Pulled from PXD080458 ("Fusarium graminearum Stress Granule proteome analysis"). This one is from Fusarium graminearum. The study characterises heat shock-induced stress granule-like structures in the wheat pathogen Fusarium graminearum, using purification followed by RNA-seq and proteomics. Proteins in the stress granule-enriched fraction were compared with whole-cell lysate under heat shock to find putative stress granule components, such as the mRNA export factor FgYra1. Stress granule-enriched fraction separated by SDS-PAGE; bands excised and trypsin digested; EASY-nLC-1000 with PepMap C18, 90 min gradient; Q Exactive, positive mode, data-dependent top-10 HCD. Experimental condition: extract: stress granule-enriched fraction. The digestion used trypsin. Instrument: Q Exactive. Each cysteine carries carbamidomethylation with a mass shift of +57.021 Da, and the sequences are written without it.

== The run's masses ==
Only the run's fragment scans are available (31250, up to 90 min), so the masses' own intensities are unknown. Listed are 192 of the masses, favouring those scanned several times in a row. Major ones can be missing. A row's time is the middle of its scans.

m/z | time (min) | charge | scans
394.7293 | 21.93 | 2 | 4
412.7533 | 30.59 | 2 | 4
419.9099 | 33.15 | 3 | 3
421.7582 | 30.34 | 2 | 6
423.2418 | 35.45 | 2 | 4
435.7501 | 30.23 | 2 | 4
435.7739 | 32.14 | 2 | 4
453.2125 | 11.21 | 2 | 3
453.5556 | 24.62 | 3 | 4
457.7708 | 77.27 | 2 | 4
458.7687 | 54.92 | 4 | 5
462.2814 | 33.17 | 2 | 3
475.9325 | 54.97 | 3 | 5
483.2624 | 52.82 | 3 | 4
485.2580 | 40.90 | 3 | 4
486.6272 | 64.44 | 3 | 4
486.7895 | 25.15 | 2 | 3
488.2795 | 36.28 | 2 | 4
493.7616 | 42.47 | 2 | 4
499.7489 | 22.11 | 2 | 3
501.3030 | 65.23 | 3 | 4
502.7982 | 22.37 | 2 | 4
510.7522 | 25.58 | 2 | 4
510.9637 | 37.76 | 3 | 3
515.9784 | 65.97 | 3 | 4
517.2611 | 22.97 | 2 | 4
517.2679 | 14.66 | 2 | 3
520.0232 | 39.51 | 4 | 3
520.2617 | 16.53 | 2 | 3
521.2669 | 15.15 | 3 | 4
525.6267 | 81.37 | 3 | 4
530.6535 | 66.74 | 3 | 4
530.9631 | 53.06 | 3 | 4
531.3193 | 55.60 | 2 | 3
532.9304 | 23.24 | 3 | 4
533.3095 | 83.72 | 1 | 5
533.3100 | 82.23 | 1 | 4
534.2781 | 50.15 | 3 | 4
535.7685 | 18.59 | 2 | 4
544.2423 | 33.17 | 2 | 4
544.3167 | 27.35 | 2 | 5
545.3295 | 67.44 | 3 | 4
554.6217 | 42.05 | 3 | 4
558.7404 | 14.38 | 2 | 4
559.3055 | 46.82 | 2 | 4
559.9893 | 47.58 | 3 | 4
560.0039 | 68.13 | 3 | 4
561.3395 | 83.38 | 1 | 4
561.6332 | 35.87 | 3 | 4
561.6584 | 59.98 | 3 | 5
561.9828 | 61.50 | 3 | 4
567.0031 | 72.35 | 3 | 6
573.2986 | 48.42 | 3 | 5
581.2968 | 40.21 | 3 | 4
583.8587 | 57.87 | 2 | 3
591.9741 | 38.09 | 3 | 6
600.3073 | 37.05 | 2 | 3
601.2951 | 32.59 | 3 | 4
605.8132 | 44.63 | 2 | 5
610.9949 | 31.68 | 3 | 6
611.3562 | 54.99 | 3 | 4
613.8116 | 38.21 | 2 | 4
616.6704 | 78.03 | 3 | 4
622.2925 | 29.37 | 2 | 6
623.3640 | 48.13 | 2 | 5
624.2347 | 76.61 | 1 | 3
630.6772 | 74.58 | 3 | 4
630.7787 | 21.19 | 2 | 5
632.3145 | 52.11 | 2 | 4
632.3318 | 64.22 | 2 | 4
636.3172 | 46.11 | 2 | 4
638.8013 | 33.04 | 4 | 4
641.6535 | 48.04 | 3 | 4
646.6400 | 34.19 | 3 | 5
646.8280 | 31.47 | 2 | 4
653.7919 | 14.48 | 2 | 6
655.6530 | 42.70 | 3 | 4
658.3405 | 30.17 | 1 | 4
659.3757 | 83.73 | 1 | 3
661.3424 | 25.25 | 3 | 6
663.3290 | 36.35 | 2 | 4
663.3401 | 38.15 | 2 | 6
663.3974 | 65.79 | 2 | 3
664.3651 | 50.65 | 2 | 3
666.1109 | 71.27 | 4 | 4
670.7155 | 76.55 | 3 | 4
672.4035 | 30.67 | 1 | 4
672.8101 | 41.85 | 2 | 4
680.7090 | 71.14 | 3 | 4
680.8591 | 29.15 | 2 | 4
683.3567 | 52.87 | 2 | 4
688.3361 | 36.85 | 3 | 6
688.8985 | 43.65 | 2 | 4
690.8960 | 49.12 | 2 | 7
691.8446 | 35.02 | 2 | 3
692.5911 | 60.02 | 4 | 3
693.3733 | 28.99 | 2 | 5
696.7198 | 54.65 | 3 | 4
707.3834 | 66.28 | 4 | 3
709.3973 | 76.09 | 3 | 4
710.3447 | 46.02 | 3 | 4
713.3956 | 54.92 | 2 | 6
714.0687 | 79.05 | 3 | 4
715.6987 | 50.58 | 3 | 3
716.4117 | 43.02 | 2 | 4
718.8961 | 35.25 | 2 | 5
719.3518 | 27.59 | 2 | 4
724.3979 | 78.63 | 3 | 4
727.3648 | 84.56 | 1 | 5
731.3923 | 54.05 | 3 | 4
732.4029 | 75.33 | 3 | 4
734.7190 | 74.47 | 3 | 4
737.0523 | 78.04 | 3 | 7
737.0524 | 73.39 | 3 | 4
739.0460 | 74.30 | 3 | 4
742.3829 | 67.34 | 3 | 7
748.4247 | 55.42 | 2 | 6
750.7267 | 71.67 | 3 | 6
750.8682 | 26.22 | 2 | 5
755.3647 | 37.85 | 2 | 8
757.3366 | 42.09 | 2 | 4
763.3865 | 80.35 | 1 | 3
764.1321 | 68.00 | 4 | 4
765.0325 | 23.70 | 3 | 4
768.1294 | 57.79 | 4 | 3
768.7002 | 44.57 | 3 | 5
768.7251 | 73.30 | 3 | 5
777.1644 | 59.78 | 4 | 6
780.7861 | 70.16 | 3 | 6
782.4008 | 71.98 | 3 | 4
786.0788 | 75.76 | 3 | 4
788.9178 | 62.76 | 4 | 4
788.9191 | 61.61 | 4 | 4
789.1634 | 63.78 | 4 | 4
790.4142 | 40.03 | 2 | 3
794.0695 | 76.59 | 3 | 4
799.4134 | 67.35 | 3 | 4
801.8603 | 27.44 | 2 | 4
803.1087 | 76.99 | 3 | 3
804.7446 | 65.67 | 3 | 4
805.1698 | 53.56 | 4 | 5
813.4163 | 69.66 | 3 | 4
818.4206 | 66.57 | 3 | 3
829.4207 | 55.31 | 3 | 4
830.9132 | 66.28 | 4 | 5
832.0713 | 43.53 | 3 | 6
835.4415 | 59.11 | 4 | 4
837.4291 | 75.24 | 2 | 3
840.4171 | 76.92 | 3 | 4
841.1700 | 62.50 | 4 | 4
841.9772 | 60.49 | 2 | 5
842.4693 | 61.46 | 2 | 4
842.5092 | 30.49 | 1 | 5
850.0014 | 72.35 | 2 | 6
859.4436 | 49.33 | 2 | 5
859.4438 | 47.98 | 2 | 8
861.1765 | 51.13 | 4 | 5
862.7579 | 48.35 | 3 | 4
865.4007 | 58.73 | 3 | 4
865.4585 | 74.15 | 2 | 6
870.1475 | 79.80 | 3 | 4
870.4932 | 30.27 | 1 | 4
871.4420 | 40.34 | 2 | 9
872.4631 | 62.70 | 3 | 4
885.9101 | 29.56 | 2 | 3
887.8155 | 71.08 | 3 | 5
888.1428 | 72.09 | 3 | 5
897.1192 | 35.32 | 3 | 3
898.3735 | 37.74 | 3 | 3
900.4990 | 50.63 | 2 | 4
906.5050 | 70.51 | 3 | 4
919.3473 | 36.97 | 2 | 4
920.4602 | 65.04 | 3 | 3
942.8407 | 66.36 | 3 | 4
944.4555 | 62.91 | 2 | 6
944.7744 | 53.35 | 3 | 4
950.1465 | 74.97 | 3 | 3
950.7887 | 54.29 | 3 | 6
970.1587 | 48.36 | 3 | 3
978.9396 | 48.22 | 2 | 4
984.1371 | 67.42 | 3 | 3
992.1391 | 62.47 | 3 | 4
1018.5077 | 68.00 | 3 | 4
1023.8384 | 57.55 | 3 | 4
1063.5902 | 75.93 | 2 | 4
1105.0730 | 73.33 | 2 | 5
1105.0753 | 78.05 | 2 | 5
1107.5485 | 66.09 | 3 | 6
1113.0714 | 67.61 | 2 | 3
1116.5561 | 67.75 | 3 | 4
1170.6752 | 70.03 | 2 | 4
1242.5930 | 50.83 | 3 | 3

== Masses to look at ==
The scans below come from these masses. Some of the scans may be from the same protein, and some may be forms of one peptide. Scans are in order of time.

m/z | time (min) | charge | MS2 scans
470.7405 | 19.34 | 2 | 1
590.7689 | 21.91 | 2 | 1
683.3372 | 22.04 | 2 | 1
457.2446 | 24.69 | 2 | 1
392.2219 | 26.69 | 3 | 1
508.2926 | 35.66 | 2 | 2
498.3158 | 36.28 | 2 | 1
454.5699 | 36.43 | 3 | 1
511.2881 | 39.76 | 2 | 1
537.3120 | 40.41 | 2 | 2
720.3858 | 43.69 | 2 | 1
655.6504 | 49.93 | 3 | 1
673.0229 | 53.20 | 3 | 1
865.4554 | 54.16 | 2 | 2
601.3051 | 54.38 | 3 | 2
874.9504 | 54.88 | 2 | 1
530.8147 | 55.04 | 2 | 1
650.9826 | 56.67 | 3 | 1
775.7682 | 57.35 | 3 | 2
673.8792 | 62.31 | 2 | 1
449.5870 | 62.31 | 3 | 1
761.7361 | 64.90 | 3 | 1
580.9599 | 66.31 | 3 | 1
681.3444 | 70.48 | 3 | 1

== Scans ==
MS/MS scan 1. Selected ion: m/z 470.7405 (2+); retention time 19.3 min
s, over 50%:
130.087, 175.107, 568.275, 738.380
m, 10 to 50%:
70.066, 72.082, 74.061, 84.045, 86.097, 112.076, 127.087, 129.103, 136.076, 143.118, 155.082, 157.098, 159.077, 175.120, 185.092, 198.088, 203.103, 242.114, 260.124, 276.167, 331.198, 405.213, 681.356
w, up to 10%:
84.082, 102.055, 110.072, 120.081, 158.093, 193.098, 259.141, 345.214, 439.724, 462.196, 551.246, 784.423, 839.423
Likeliest peptide: TTGIYETR
Posterior probability: 99%
Source protein: Guanine nucleotide-binding protein alpha-3 subunit (FUG_LOCUS187868, A0A4U9EXD0, Gibberella zeae)
Assigned peaks: a1 at 74.061; Imm-E-H2O at 84.045; Imm-L/I at 86.097; Imm-E at 102.055; Imm-Y at 136.076; y1-NH3 at 158.093; internal TG at 159.077; a2 at 175.107; y1 at 175.120; b2-H2O at 185.092; b2 at 203.103; b3-H2O at 242.114; y2-NH3 at 259.141; b3 at 260.124; y2 at 276.167; y3 at 405.213; y4-NH3 at 551.246; y4 at 568.275; y5 at 681.356; y6 at 738.380; y7 at 839.423

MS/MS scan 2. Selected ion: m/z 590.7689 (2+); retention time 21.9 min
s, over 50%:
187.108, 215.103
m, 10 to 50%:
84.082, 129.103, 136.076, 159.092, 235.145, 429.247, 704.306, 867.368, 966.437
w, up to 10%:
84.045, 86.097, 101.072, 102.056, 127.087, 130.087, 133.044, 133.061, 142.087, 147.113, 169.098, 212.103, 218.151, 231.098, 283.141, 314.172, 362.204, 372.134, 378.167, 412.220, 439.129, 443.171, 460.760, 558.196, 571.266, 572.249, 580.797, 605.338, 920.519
Likeliest peptide: DVVYDCPNAK
Posterior probability: 99%
Source protein: Sterol 14-alpha demethylase CYP51A (CYP51B, I1RBR4, Gibberella zeae)
Assigned peaks: Imm-K-NH3 at 84.082; y1-H2O at 129.103; y1-NH3 at 130.087; Imm-C(cam) at 133.044; Imm-Y at 136.076; y1 at 147.113; a2 at 187.108; internal PN at 212.103; b2 at 215.103; y2 at 218.151; internal PNA at 283.141; b3 at 314.172; internal CPN at 372.134; internal VYD at 378.167; y4-NH3 at 412.220; y4 at 429.247; internal YDC at 439.129; internal CPNA at 443.171; y5-NH3 at 572.249; y6 at 704.306; y7 at 867.368; y8 at 966.437

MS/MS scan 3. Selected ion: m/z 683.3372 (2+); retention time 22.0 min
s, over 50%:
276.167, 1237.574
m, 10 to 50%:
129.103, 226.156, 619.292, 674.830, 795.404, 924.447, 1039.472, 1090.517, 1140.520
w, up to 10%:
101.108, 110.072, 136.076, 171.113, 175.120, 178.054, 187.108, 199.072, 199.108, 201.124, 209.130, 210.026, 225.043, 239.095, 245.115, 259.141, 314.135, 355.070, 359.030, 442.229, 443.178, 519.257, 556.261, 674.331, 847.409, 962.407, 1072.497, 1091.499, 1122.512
Likeliest peptide: KPTDELYQDTR
Posterior probability: 99%
Source protein: CAP20 (FUG_LOCUS336982, A0A2H3HAL1, Gibberella zeae)
Assigned peaks: a1 at 101.108; Imm-Y at 136.076; internal PT-CO at 171.113; y1 at 175.120; internal PT at 199.108; b2-NH3 at 209.130; b2 at 226.156; y2-NH3 at 259.141; y2 at 276.167; internal PTD at 314.135; b4 at 442.229; internal PTDE at 443.178; y4 at 519.257; internal PTDEL at 556.261; y10²⁺ at 619.292; precursor-H2O²⁺ at 674.331; precursor-NH3²⁺ at 674.830; y6 at 795.404; y7 at 924.447; y8 at 1039.472; b9-H2O at 1072.497; b9 at 1090.517; y9-H2O at 1122.512; y9 at 1140.520; y10 at 1237.574

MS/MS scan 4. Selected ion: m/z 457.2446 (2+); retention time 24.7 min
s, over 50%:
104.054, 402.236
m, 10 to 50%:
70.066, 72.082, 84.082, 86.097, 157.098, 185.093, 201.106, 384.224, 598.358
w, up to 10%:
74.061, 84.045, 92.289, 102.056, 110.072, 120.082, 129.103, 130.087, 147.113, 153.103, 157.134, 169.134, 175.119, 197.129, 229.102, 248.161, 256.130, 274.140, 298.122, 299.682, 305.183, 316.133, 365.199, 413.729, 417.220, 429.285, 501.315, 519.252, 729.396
Likeliest peptide: SPMPVPGTK
Posterior probability: 99%
Source protein: Sterol 14-alpha demethylase CYP51A (CYP51B, I1RBR4, Gibberella zeae)
Assigned peaks: Imm-P at 70.066; Imm-V at 72.082; Imm-T at 74.061; Imm-K-NH3 at 84.082; Imm-M at 104.054; y1-H2O at 129.103; y1-NH3 at 130.087; y1 at 147.113; a2 at 157.098; internal PV-CO at 169.134; b2 at 185.093; internal PV at 197.129; internal PM-CO at 201.106; internal PM at 229.102; y2 at 248.161; internal PGT at 256.130; b3-H2O at 298.122; y6²⁺ at 299.682; y3 at 305.183; b3 at 316.133; y7²⁺ at 365.199; y4-H2O at 384.224; y4 at 402.236; y8²⁺ at 413.729; y6 at 598.358; y7 at 729.396

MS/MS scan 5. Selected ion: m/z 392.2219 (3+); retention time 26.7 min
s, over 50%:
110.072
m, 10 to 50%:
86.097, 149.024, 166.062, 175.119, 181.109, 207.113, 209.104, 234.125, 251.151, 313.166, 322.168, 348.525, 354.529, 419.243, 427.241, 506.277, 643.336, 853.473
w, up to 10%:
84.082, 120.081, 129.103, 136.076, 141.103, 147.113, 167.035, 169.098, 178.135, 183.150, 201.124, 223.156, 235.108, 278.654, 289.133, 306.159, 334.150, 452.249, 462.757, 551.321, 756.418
Likeliest peptide: LHAPIHSIMR
Posterior probability: 99%
Source protein: Sterol 14-alpha demethylase CYP51A (CYP51B, I1RBR4, Gibberella zeae)
Assigned peaks: Imm-L/I at 86.097; Imm-H at 110.072; internal AP-CO at 141.103; internal AP at 169.098; y1 at 175.119; internal HA-CO at 181.109; internal SI at 201.124; internal HA at 209.104; a2 at 223.156; b2 at 251.151; y2-NH3 at 289.133; y2 at 306.159; y5-H2O²⁺ at 313.166; y5²⁺ at 322.168; y9³⁺ at 354.529; b4 at 419.243; y7²⁺ at 427.241; y8²⁺ at 462.757; y4 at 506.277; y5 at 643.336; b7 at 756.418; y7 at 853.473

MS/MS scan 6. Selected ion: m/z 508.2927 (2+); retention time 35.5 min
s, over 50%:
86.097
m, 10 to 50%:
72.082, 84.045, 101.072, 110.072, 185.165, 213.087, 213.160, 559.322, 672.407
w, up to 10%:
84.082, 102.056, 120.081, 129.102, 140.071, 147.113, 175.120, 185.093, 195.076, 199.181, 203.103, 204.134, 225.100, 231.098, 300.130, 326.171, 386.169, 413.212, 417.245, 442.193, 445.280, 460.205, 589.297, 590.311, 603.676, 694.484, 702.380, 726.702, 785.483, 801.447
Likeliest peptide: ETILNNALK
Posterior probability: 99%
Source protein: Guanine nucleotide-binding protein alpha-3 subunit (FUG_LOCUS187868, A0A4U9EXD0, Gibberella zeae)
Assigned peaks: Imm-E-H2O at 84.045; Imm-K-NH3 at 84.082; Imm-L/I at 86.097; a1 at 102.056; y1-H2O at 129.102; y1 at 147.113; a2 at 203.103; b2-H2O at 213.087; b2 at 231.098; internal NNA at 300.130; b3-H2O at 326.171; internal LNNA at 413.212; y4 at 445.280; y5 at 559.322; y6 at 672.407; y7 at 785.483

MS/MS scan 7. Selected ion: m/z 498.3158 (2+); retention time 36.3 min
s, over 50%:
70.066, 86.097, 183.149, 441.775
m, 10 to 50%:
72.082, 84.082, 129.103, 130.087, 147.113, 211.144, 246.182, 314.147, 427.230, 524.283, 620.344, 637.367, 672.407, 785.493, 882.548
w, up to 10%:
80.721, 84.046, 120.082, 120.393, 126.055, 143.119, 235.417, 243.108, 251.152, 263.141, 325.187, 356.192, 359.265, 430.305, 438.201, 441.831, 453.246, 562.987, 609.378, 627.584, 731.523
Likeliest peptide: LPLNQAIVK
Posterior probability: 99%
Source protein: Sterol 14-alpha demethylase CYP51A (CYP51B, I1RBR4, Gibberella zeae)
Assigned peaks: Imm-P at 70.066; Imm-V at 72.082; Imm-Q-NH3 at 84.046; Imm-K-NH3 at 84.082; Imm-L/I at 86.097; y1-H2O at 129.103; y1-NH3 at 130.087; y1 at 147.113; a2 at 183.149; b2 at 211.144; internal NQ at 243.108; y2 at 246.182; internal NQA at 314.147; internal PLN at 325.187; internal LNQ at 356.192; y3 at 359.265; internal LNQA at 427.230; y4 at 430.305; y8²⁺ at 441.775; internal PLNQ at 453.246; internal PLNQA at 524.283; a6 at 609.378; b6-NH3 at 620.344; b6 at 637.367; y6 at 672.407; y7 at 785.493; y8 at 882.548

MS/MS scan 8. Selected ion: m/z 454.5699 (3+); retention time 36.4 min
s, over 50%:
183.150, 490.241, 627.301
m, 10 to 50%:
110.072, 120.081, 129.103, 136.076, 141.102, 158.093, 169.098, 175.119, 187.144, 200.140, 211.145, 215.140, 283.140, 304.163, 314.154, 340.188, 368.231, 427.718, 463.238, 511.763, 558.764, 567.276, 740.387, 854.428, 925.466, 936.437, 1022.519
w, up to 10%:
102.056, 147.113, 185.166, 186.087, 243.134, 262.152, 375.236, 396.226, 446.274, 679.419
Likeliest peptide: PLEPANIHWER
Posterior probability: 99%
Source protein: Sterol 14-alpha demethylase CYP51A (CYP51B, I1RBR4, Gibberella zeae)
Assigned peaks: Imm-E at 102.056; Imm-H at 110.072; internal PA-CO at 141.102; y1-NH3 at 158.093; internal PA at 169.098; y1 at 175.119; a2 at 183.150; internal AN at 186.087; b2 at 211.145; internal LE-CO at 215.140; internal LE at 243.134; internal PAN at 283.140; y2 at 304.163; y4²⁺ at 314.154; b3 at 340.188; internal PANI at 396.226; y6²⁺ at 427.718; y7²⁺ at 463.238; y3 at 490.241; y8²⁺ at 511.763; y9-H2O²⁺ at 567.276; y4 at 627.301; y5 at 740.387; y6 at 854.428; y7 at 925.466; y8 at 1022.519

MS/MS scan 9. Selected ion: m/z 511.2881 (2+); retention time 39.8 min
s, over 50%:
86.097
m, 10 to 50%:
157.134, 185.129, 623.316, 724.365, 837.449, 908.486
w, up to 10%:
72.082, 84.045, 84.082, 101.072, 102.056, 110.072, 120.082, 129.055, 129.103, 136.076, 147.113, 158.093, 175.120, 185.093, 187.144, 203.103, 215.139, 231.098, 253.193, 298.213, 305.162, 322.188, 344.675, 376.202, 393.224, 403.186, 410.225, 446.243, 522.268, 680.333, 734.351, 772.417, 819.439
Likeliest peptide: IALTTEAFR
Posterior probability: 99%
Source protein: Sterol 14-alpha demethylase CYP51A (CYP51B, I1RBR4, Gibberella zeae)
Assigned peaks: Imm-E-H2O at 84.045; Imm-L/I at 86.097; Imm-E at 102.056; Imm-F at 120.082; a2 at 157.134; y1-NH3 at 158.093; y1 at 175.120; internal TT-H2O at 185.093; b2 at 185.129; internal LT-CO at 187.144; internal TT at 203.103; internal LT at 215.139; internal TE at 231.098; b3 at 298.213; y2-NH3 at 305.162; y2 at 322.188; y3-NH3 at 376.202; y3 at 393.224; internal TTEA at 403.186; y7-H2O²⁺ at 410.225; y4 at 522.268; y5 at 623.316; y6 at 724.365; y7-H2O at 819.439; y7 at 837.449; y8 at 908.486

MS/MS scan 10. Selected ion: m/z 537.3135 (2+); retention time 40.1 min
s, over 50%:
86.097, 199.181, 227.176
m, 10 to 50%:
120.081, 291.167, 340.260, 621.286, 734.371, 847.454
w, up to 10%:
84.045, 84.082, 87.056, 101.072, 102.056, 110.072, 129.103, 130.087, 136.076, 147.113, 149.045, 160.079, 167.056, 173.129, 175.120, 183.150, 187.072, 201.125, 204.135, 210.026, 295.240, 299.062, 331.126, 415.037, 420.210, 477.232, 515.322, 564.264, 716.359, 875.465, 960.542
Likeliest peptide: ILLLGSGESGK
Posterior probability: 99%
Source protein: Guanine nucleotide-binding protein alpha-3 subunit (FUG_LOCUS187868, A0A4U9EXD0, Gibberella zeae)
Assigned peaks: Imm-E-H2O at 84.045; Imm-K-NH3 at 84.082; Imm-L/I at 86.097; Imm-E at 102.056; y1-H2O at 129.103; y1-NH3 at 130.087; y1 at 147.113; internal GE at 187.072; a2 at 199.181; y2 at 204.135; b2 at 227.176; y3 at 291.167; internal GSGE at 331.126; b3 at 340.260; y4 at 420.210; y5 at 477.232; y6 at 564.264; y7 at 621.286; y8-H2O at 716.359; y8 at 734.371; y9 at 847.454; y10 at 960.542

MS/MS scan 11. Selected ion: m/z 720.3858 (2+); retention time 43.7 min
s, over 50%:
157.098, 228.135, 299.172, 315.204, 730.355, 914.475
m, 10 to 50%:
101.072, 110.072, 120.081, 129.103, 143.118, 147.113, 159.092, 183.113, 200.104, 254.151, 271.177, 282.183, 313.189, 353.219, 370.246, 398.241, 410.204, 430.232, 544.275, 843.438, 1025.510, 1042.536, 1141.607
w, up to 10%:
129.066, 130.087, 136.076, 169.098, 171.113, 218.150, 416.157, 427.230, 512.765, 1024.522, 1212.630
Likeliest peptide: VGAAVQALWNDPAK
Posterior probability: 99%
Source protein: Guanine nucleotide-binding protein alpha-3 subunit (FUG_LOCUS187868, A0A4U9EXD0, Gibberella zeae)
Assigned peaks: Imm-Q at 101.072; internal GA at 129.066; a2 at 129.103; y1-NH3 at 130.087; internal AV-CO at 143.118; y1 at 147.113; b2 at 157.098; Imm-W at 159.092; internal PA at 169.098; internal AV at 171.113; internal QA at 200.104; y2 at 218.150; b3 at 228.135; a4 at 271.177; b4 at 299.172; internal QAL at 313.189; y3 at 315.204; a5 at 370.246; b5 at 398.241; internal WND at 416.157; y4 at 430.232; y9-H2O²⁺ at 512.765; y5 at 544.275; y6 at 730.355; y7 at 843.438; y8 at 914.475; y9-H2O at 1024.522; y9-NH3 at 1025.510; y9 at 1042.536; y10 at 1141.607; y11 at 1212.630

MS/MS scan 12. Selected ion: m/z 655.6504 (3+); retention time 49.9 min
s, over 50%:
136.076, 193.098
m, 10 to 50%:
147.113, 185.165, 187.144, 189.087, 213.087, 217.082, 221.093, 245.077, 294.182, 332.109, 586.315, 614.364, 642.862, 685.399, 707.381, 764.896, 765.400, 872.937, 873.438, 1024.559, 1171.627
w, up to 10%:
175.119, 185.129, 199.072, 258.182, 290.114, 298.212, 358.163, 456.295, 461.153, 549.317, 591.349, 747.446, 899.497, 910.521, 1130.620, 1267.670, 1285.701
Likeliest peptide: GYSEDELFNYRPTVFK
Posterior probability: 99%
Source protein: Guanine nucleotide-binding protein alpha-3 subunit (FUG_LOCUS187868, A0A4U9EXD0, Gibberella zeae)
Assigned peaks: Imm-Y at 136.076; y1 at 147.113; internal SE-CO at 189.087; a2 at 193.098; internal SE-H2O at 199.072; internal SE at 217.082; b2 at 221.093; internal ED at 245.077; b3-H2O at 290.114; y2 at 294.182; internal SED at 332.109; internal DEL at 358.163; internal SEDE at 461.153; y9²⁺ at 586.315; y5 at 591.349; y10²⁺ at 642.862; y11²⁺ at 707.381; y6 at 747.446; y12²⁺ at 764.896; y12²⁺+i at 765.400; y14²⁺ at 872.937; y14²⁺+i at 873.438; y7 at 910.521; y8 at 1024.559; y9 at 1171.627

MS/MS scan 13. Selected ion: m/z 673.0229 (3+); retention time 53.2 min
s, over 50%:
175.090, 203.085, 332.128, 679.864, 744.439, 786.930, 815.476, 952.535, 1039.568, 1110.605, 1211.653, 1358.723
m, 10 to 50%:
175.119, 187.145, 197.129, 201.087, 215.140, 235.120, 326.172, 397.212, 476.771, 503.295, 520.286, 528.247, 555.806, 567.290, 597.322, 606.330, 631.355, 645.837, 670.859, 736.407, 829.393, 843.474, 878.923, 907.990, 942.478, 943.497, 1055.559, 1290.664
Likeliest peptide: MAEITIFTASHALQGSAIR
Posterior probability: 99%
Source protein: Sterol 14-alpha demethylase CYP51A (CYP51B, I1RBR4, Gibberella zeae)
Assigned peaks: a2 at 175.090; y1 at 175.119; internal IT-CO at 187.145; internal IT-H2O at 197.129; internal AE at 201.087; b2 at 203.085; internal IT at 215.140; b3 at 332.128; y9²⁺ at 476.771; y5 at 503.295; y10²⁺ at 520.286; b5-H2O at 528.247; y11²⁺ at 555.806; y12-H2O²⁺ at 597.322; y12²⁺ at 606.330; y6 at 631.355; y13-H2O²⁺ at 670.859; y13²⁺ at 679.864; y14²⁺ at 736.407; y7 at 744.439; y15²⁺ at 786.930; y8 at 815.476; y16²⁺ at 843.474; y17²⁺ at 907.990; y9 at 952.535; y10 at 1039.568; y11 at 1110.605; y12 at 1211.653; y13 at 1358.723

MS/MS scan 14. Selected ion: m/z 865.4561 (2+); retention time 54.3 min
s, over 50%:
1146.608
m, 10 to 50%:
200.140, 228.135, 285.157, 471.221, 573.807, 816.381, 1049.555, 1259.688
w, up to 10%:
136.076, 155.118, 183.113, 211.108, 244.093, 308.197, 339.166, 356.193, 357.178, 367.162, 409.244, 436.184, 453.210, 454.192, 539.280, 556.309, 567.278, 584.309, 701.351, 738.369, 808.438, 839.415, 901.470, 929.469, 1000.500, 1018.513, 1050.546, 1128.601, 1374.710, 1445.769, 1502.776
Likeliest peptide: NLGADLPPLTYEDLAK
Posterior probability: 99%
Source protein: Sterol 14-alpha demethylase CYP51A (CYP51B, I1RBR4, Gibberella zeae)
Assigned peaks: Imm-Y at 136.076; a2 at 200.140; b2-NH3 at 211.108; b2 at 228.135; internal GAD at 244.093; b3 at 285.157; internal LPP at 308.197; b4-NH3 at 339.166; b4 at 356.193; internal LGAD at 357.178; internal PPLT at 409.244; b5-H2O at 453.210; b5-NH3 at 454.192; b5 at 471.221; a6 at 556.309; b6-NH3 at 567.278; y10²⁺ at 573.807; b6 at 584.309; internal PPLTYE at 701.351; y6 at 738.369; y15²⁺ at 808.438; y7 at 839.415; y9 at 1049.555; y10-H2O at 1128.601; y10 at 1146.608; y11 at 1259.688; y12 at 1374.710; y13 at 1445.769; y14 at 1502.776

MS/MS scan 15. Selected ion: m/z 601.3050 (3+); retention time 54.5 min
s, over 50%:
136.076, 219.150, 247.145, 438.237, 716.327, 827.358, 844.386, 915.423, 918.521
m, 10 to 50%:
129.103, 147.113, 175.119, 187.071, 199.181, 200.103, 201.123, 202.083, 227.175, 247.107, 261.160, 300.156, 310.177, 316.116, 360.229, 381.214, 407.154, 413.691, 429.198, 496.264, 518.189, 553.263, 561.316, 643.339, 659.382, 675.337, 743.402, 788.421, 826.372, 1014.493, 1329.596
Likeliest peptide: no confident match

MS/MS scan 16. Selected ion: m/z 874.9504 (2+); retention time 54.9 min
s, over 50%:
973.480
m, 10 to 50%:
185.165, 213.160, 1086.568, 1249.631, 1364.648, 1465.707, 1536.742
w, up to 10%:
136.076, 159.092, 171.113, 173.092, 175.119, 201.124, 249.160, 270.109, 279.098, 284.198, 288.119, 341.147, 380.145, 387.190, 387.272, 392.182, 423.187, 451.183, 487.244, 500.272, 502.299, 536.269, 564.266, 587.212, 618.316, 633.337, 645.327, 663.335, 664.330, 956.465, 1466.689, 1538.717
Likeliest peptide: IVATDYLPNEMDVLR
Posterior probability: 99%
Source protein: Guanine nucleotide-binding protein alpha-3 subunit (FUG_LOCUS187868, A0A4U9EXD0, Gibberella zeae)
Assigned peaks: Imm-Y at 136.076; internal VA at 171.113; internal AT at 173.092; y1 at 175.119; a2 at 185.165; b2 at 213.160; internal ATD-H2O at 270.109; internal DY at 279.098; b3 at 284.198; internal ATD at 288.119; internal PNE at 341.147; internal TDY at 380.145; internal VATD at 387.190; y3 at 387.272; internal DYL at 392.182; internal ATDY at 451.183; y8²⁺ at 487.244; b5 at 500.272; y4 at 502.299; internal PNEMD at 587.212; y5 at 633.337; b6-H2O at 645.327; b6 at 663.335; y8 at 973.480; y9 at 1086.568; y10 at 1249.631; y11 at 1364.648; y12 at 1465.707; y13 at 1536.742

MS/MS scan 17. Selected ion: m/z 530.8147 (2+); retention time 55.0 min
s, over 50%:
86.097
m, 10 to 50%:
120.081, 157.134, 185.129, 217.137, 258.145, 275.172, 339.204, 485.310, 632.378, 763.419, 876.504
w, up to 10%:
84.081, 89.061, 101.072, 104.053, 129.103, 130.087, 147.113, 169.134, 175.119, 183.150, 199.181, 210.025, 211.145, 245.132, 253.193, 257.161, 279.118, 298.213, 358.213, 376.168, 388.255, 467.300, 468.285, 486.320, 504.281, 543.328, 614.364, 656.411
Likeliest peptide: ALIMFPLQK
Posterior probability: 99%
Source protein: CAP20 (FUG_LOCUS336982, A0A2H3HAL1, Gibberella zeae)
Assigned peaks: Imm-K-NH3 at 84.081; Imm-L/I at 86.097; Imm-Q at 101.072; Imm-M at 104.053; Imm-F at 120.081; y1-H2O at 129.103; y1-NH3 at 130.087; y1 at 147.113; a2 at 157.134; internal PL-CO at 183.150; b2 at 185.129; internal PL at 211.145; internal IM-CO at 217.137; internal IM at 245.132; y2-H2O at 257.161; y2-NH3 at 258.145; y2 at 275.172; internal MF at 279.118; b3 at 298.213; internal PLQ at 339.204; internal FPL at 358.213; internal MFP at 376.168; y3 at 388.255; y4-H2O at 467.300; y4-NH3 at 468.285; y4 at 485.310; y5 at 632.378; y6 at 763.419; y7 at 876.504

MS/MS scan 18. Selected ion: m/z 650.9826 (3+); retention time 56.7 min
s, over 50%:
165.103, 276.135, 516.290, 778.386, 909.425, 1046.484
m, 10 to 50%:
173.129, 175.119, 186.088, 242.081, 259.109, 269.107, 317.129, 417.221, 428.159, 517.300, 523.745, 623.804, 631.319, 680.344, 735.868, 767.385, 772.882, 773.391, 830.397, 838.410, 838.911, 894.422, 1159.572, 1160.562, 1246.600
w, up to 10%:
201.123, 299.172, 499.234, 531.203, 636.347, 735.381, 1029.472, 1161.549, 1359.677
Likeliest peptide: FQMGQLSIHMFDVGGQR
Posterior probability: 99%
Source protein: Guanine nucleotide-binding protein alpha-3 subunit (FUG_LOCUS187868, A0A4U9EXD0, Gibberella zeae)
Assigned peaks: internal LS-CO at 173.129; y1 at 175.119; internal GQ at 186.088; internal LS at 201.123; b2-NH3 at 259.109; internal HM at 269.107; b2 at 276.135; internal GQL at 299.172; internal QMG at 317.129; y4 at 417.221; y5 at 516.290; y9²⁺ at 523.745; internal HMFD at 531.203; y11²⁺ at 623.804; y6 at 631.319; y12²⁺ at 680.344; y13-NH3²⁺ at 735.868; y14²⁺ at 772.882; y7 at 778.386; y15²⁺ at 838.410; y15²⁺+i at 838.911; y8 at 909.425; y9 at 1046.484; y10 at 1159.572; y11 at 1246.600; y12 at 1359.677

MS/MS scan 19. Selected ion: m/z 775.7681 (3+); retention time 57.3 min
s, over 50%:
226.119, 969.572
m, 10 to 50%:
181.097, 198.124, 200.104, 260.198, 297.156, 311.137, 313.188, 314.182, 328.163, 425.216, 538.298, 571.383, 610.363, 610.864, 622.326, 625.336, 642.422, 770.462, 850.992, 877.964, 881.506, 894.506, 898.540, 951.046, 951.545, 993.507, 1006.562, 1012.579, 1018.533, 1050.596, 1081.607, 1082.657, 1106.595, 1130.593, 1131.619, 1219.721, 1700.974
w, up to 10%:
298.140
Likeliest peptide: no reliable match

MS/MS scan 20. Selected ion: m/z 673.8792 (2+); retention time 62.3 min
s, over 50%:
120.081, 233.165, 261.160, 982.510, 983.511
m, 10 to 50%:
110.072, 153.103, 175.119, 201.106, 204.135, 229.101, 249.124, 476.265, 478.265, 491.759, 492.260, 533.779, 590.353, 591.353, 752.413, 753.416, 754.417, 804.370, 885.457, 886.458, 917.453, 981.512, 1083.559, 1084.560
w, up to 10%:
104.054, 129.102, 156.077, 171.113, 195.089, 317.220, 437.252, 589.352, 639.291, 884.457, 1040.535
Likeliest peptide: HGDVFTFILLGK
Posterior probability: 90%
Source protein: Sterol 14-alpha demethylase CYP51A (CYP51B, I1RBR4, Gibberella zeae)
Assigned peaks: Imm-H at 110.072; Imm-F at 120.081; y1-H2O at 129.102; b2 at 195.089; y2 at 204.135; y3 at 317.220; b6-H2O at 639.291; b7 at 804.370; b8 at 917.453

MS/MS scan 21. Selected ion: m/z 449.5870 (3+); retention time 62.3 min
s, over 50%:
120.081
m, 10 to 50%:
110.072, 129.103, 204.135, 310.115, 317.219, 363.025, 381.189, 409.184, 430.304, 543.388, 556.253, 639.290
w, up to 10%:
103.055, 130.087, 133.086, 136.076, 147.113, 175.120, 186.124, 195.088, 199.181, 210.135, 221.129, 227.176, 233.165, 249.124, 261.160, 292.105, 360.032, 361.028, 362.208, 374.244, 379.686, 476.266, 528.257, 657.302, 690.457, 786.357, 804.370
Same neutral mass as scan 20, at another charge and at about the same time. Shared peaks include scan 20's b2, b7, y2 and y3.
Likeliest peptide: HGDVFTFILLGK
Posterior probability: 99%
Source protein: Sterol 14-alpha demethylase CYP51A (CYP51B, I1RBR4, Gibberella zeae)
Assigned peaks: Imm-H at 110.072; Imm-F at 120.081; y1-H2O at 129.103; y1-NH3 at 130.087; y1 at 147.113; y2-H2O at 186.124; b2 at 195.088; internal IL-CO at 199.181; y2 at 204.135; internal FT-CO at 221.129; internal IL at 227.176; internal FI-CO at 233.165; internal FT at 249.124; internal FI at 261.160; b3-H2O at 292.105; b3 at 310.115; y3 at 317.219; internal TFI at 362.208; internal FIL at 374.244; a4 at 381.189; b4 at 409.184; y4 at 430.304; a5 at 528.257; y5 at 543.388; b5 at 556.253; b6-H2O at 639.290; b6 at 657.302; y6 at 690.457; b7-H2O at 786.357; b7 at 804.370

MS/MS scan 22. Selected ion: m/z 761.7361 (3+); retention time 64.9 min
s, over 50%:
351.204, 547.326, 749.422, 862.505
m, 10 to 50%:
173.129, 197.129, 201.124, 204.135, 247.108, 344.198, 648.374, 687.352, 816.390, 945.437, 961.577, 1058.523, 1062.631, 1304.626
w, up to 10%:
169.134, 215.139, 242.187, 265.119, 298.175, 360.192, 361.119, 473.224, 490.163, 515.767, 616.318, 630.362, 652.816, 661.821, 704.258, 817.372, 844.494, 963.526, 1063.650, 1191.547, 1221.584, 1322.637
Likeliest peptide: LKDVCAEEIYTVLTTPVFGK
Posterior probability: 99%
Source protein: Sterol 14-alpha demethylase CYP51A (CYP51B, I1RBR4, Gibberella zeae)
Assigned peaks: internal PV-CO at 169.134; internal TV-CO at 173.129; internal PV at 197.129; internal TV at 201.124; y2 at 204.135; internal LT at 215.139; b2 at 242.187; internal YT-H2O at 247.108; internal YT at 265.119; internal TPV at 298.175; internal PVF at 344.198; y3 at 351.204; internal CAE at 361.119; b8²⁺ at 473.224; internal CAEE at 490.163; y5 at 547.326; b5 at 616.318; y6-H2O at 630.362; y6 at 648.374; b11-H2O²⁺ at 652.816; b11²⁺ at 661.821; b6 at 687.352; y7 at 749.422; b7 at 816.390; y8-H2O at 844.494; y8 at 862.505; b8 at 945.437; y9 at 961.577; b9 at 1058.523; y10 at 1062.631; b10 at 1221.584; b11-H2O at 1304.626; b11 at 1322.637

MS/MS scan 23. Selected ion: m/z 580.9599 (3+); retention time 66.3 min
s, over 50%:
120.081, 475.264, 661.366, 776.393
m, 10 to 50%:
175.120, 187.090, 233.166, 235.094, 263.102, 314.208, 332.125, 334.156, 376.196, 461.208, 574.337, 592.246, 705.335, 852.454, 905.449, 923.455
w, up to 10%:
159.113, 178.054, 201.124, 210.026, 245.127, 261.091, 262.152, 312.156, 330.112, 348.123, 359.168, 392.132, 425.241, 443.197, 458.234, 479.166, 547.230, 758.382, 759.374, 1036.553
Likeliest peptide: MMESLLLFDSVVNSR
Posterior probability: 99%
Source protein: Guanine nucleotide-binding protein alpha-3 subunit (FUG_LOCUS187868, A0A4U9EXD0, Gibberella zeae)
Assigned peaks: Imm-F at 120.081; y1 at 175.120; internal SL at 201.124; a2 at 235.094; y2-NH3 at 245.127; internal ME at 261.091; y2 at 262.152; internal FD at 263.102; internal SLL at 314.208; internal MES-H2O at 330.112; internal MES at 348.123; y3-NH3 at 359.168; y3 at 376.196; b3 at 392.132; y4-NH3 at 458.234; internal MESL at 461.208; y4 at 475.264; b4 at 479.166; y5 at 574.337; b5 at 592.246; y6 at 661.366; b6 at 705.335; y7-H2O at 758.382; y7-NH3 at 759.374; y7 at 776.393; y8-H2O at 905.449; y8 at 923.455; y9 at 1036.553

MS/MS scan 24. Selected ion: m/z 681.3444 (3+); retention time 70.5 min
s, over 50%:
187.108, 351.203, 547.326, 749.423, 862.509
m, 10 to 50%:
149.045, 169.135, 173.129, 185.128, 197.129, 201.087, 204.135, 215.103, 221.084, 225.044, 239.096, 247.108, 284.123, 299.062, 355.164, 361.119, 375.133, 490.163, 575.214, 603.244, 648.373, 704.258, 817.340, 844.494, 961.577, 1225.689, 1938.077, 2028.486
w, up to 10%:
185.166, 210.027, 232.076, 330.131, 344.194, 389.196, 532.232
Relative to scan 22, the neutral mass is about 241.18 Da lighter. Recurring here: scan 22's y2, y3, y5, y6, y7, y8 and y9. Moved by the same mass: that scan's b5 to 375.133 (b3 here), b7 to 575.214 (b5 here), b8 to 704.258 (b6 here), b9 to 817.340 (b7 here).
Likeliest peptide: DVCAEEIYTVLTTPVFGK
Posterior probability: 99%
Source protein: Sterol 14-alpha demethylase CYP51A (CYP51B, I1RBR4, Gibberella zeae)
Assigned peaks: internal PV-CO at 169.135; a2 at 187.108; internal PV at 197.129; internal AE at 201.087; y2 at 204.135; b2 at 215.103; internal CA at 232.076; internal AEE at 330.131; y3 at 351.203; internal CAE at 361.119; b3 at 375.133; internal CAEE at 490.163; y5 at 547.326; b5 at 575.214; y6 at 648.373; b6 at 704.258; y7 at 749.423; b7 at 817.340; y8-H2O at 844.494; y8 at 862.509; y9 at 961.577; y11 at 1225.689

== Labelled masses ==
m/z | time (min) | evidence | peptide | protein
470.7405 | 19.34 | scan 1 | TTGIYETR | Guanine nucleotide-binding protein alpha-3 subunit (A0A4U9EXD0)
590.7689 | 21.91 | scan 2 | DVVYDCPNAK | CYP51B
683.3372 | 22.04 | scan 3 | KPTDELYQDTR | CAP20 (A0A2H3HAL1)
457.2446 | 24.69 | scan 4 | SPMPVPGTK | CYP51B
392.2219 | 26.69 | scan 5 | LHAPIHSIMR | CYP51B
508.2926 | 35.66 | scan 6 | ETILNNALK | Guanine nucleotide-binding protein alpha-3 subunit (A0A4U9EXD0)
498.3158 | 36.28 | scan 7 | LPLNQAIVK | CYP51B
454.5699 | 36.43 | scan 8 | PLEPANIHWER | CYP51B
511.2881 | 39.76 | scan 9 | IALTTEAFR | CYP51B
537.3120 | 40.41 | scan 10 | ILLLGSGESGK | Guanine nucleotide-binding protein alpha-3 subunit (A0A4U9EXD0)
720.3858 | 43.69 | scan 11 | VGAAVQALWNDPAK | Guanine nucleotide-binding protein alpha-3 subunit (A0A4U9EXD0)
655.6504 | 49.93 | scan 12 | GYSEDELFNYRPTVFK | Guanine nucleotide-binding protein alpha-3 subunit (A0A4U9EXD0)
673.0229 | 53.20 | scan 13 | MAEITIFTASHALQGSAIR | CYP51B
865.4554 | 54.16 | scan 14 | NLGADLPPLTYEDLAK | CYP51B
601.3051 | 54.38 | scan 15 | not assigned | -
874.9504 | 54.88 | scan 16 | IVATDYLPNEMDVLR | Guanine nucleotide-binding protein alpha-3 subunit (A0A4U9EXD0)
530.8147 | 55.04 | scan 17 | ALIMFPLQK | CAP20 (A0A2H3HAL1)
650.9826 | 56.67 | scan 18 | FQMGQLSIHMFDVGGQR | Guanine nucleotide-binding protein alpha-3 subunit (A0A4U9EXD0)
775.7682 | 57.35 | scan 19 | not assigned | -
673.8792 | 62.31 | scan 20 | HGDVFTFILLGK | CYP51B
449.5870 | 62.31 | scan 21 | HGDVFTFILLGK | CYP51B
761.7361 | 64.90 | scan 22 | LKDVCAEEIYTVLTTPVFGK | CYP51B
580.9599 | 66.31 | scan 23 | MMESLLLFDSVVNSR | Guanine nucleotide-binding protein alpha-3 subunit (A0A4U9EXD0)
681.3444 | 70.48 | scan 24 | DVCAEEIYTVLTTPVFGK | CYP51B

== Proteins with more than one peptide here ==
- Scans 1, 6, 10, 11, 12, 16, 18 and 23: 8 peptides of Guanine nucleotide-binding protein alpha-3 subunit (FUG_LOCUS187868, A0A4U9EXD0, Gibberella zeae). These scans cover residues 38-48, 62-77, 126-139, 165-179, 184-208, 246-260 and 342-350 of its 355 residues.
- Scans 2, 4, 5, 7, 8, 9, 13, 14, 20, 21, 22 and 24: 11 peptides of Sterol 14-alpha demethylase CYP51A (CYP51B, I1RBR4, Gibberella zeae). These scans cover residues 84-95, 114-143, 153-161, 194-212, 341-365, 370-379, 383-391 and 514-524 of its 526 residues.
- Scans 3 and 17: 2 peptides of CAP20 (FUG_LOCUS336982, A0A2H3HAL1, Gibberella zeae). These scans cover residues 96-115 of its 182 residues.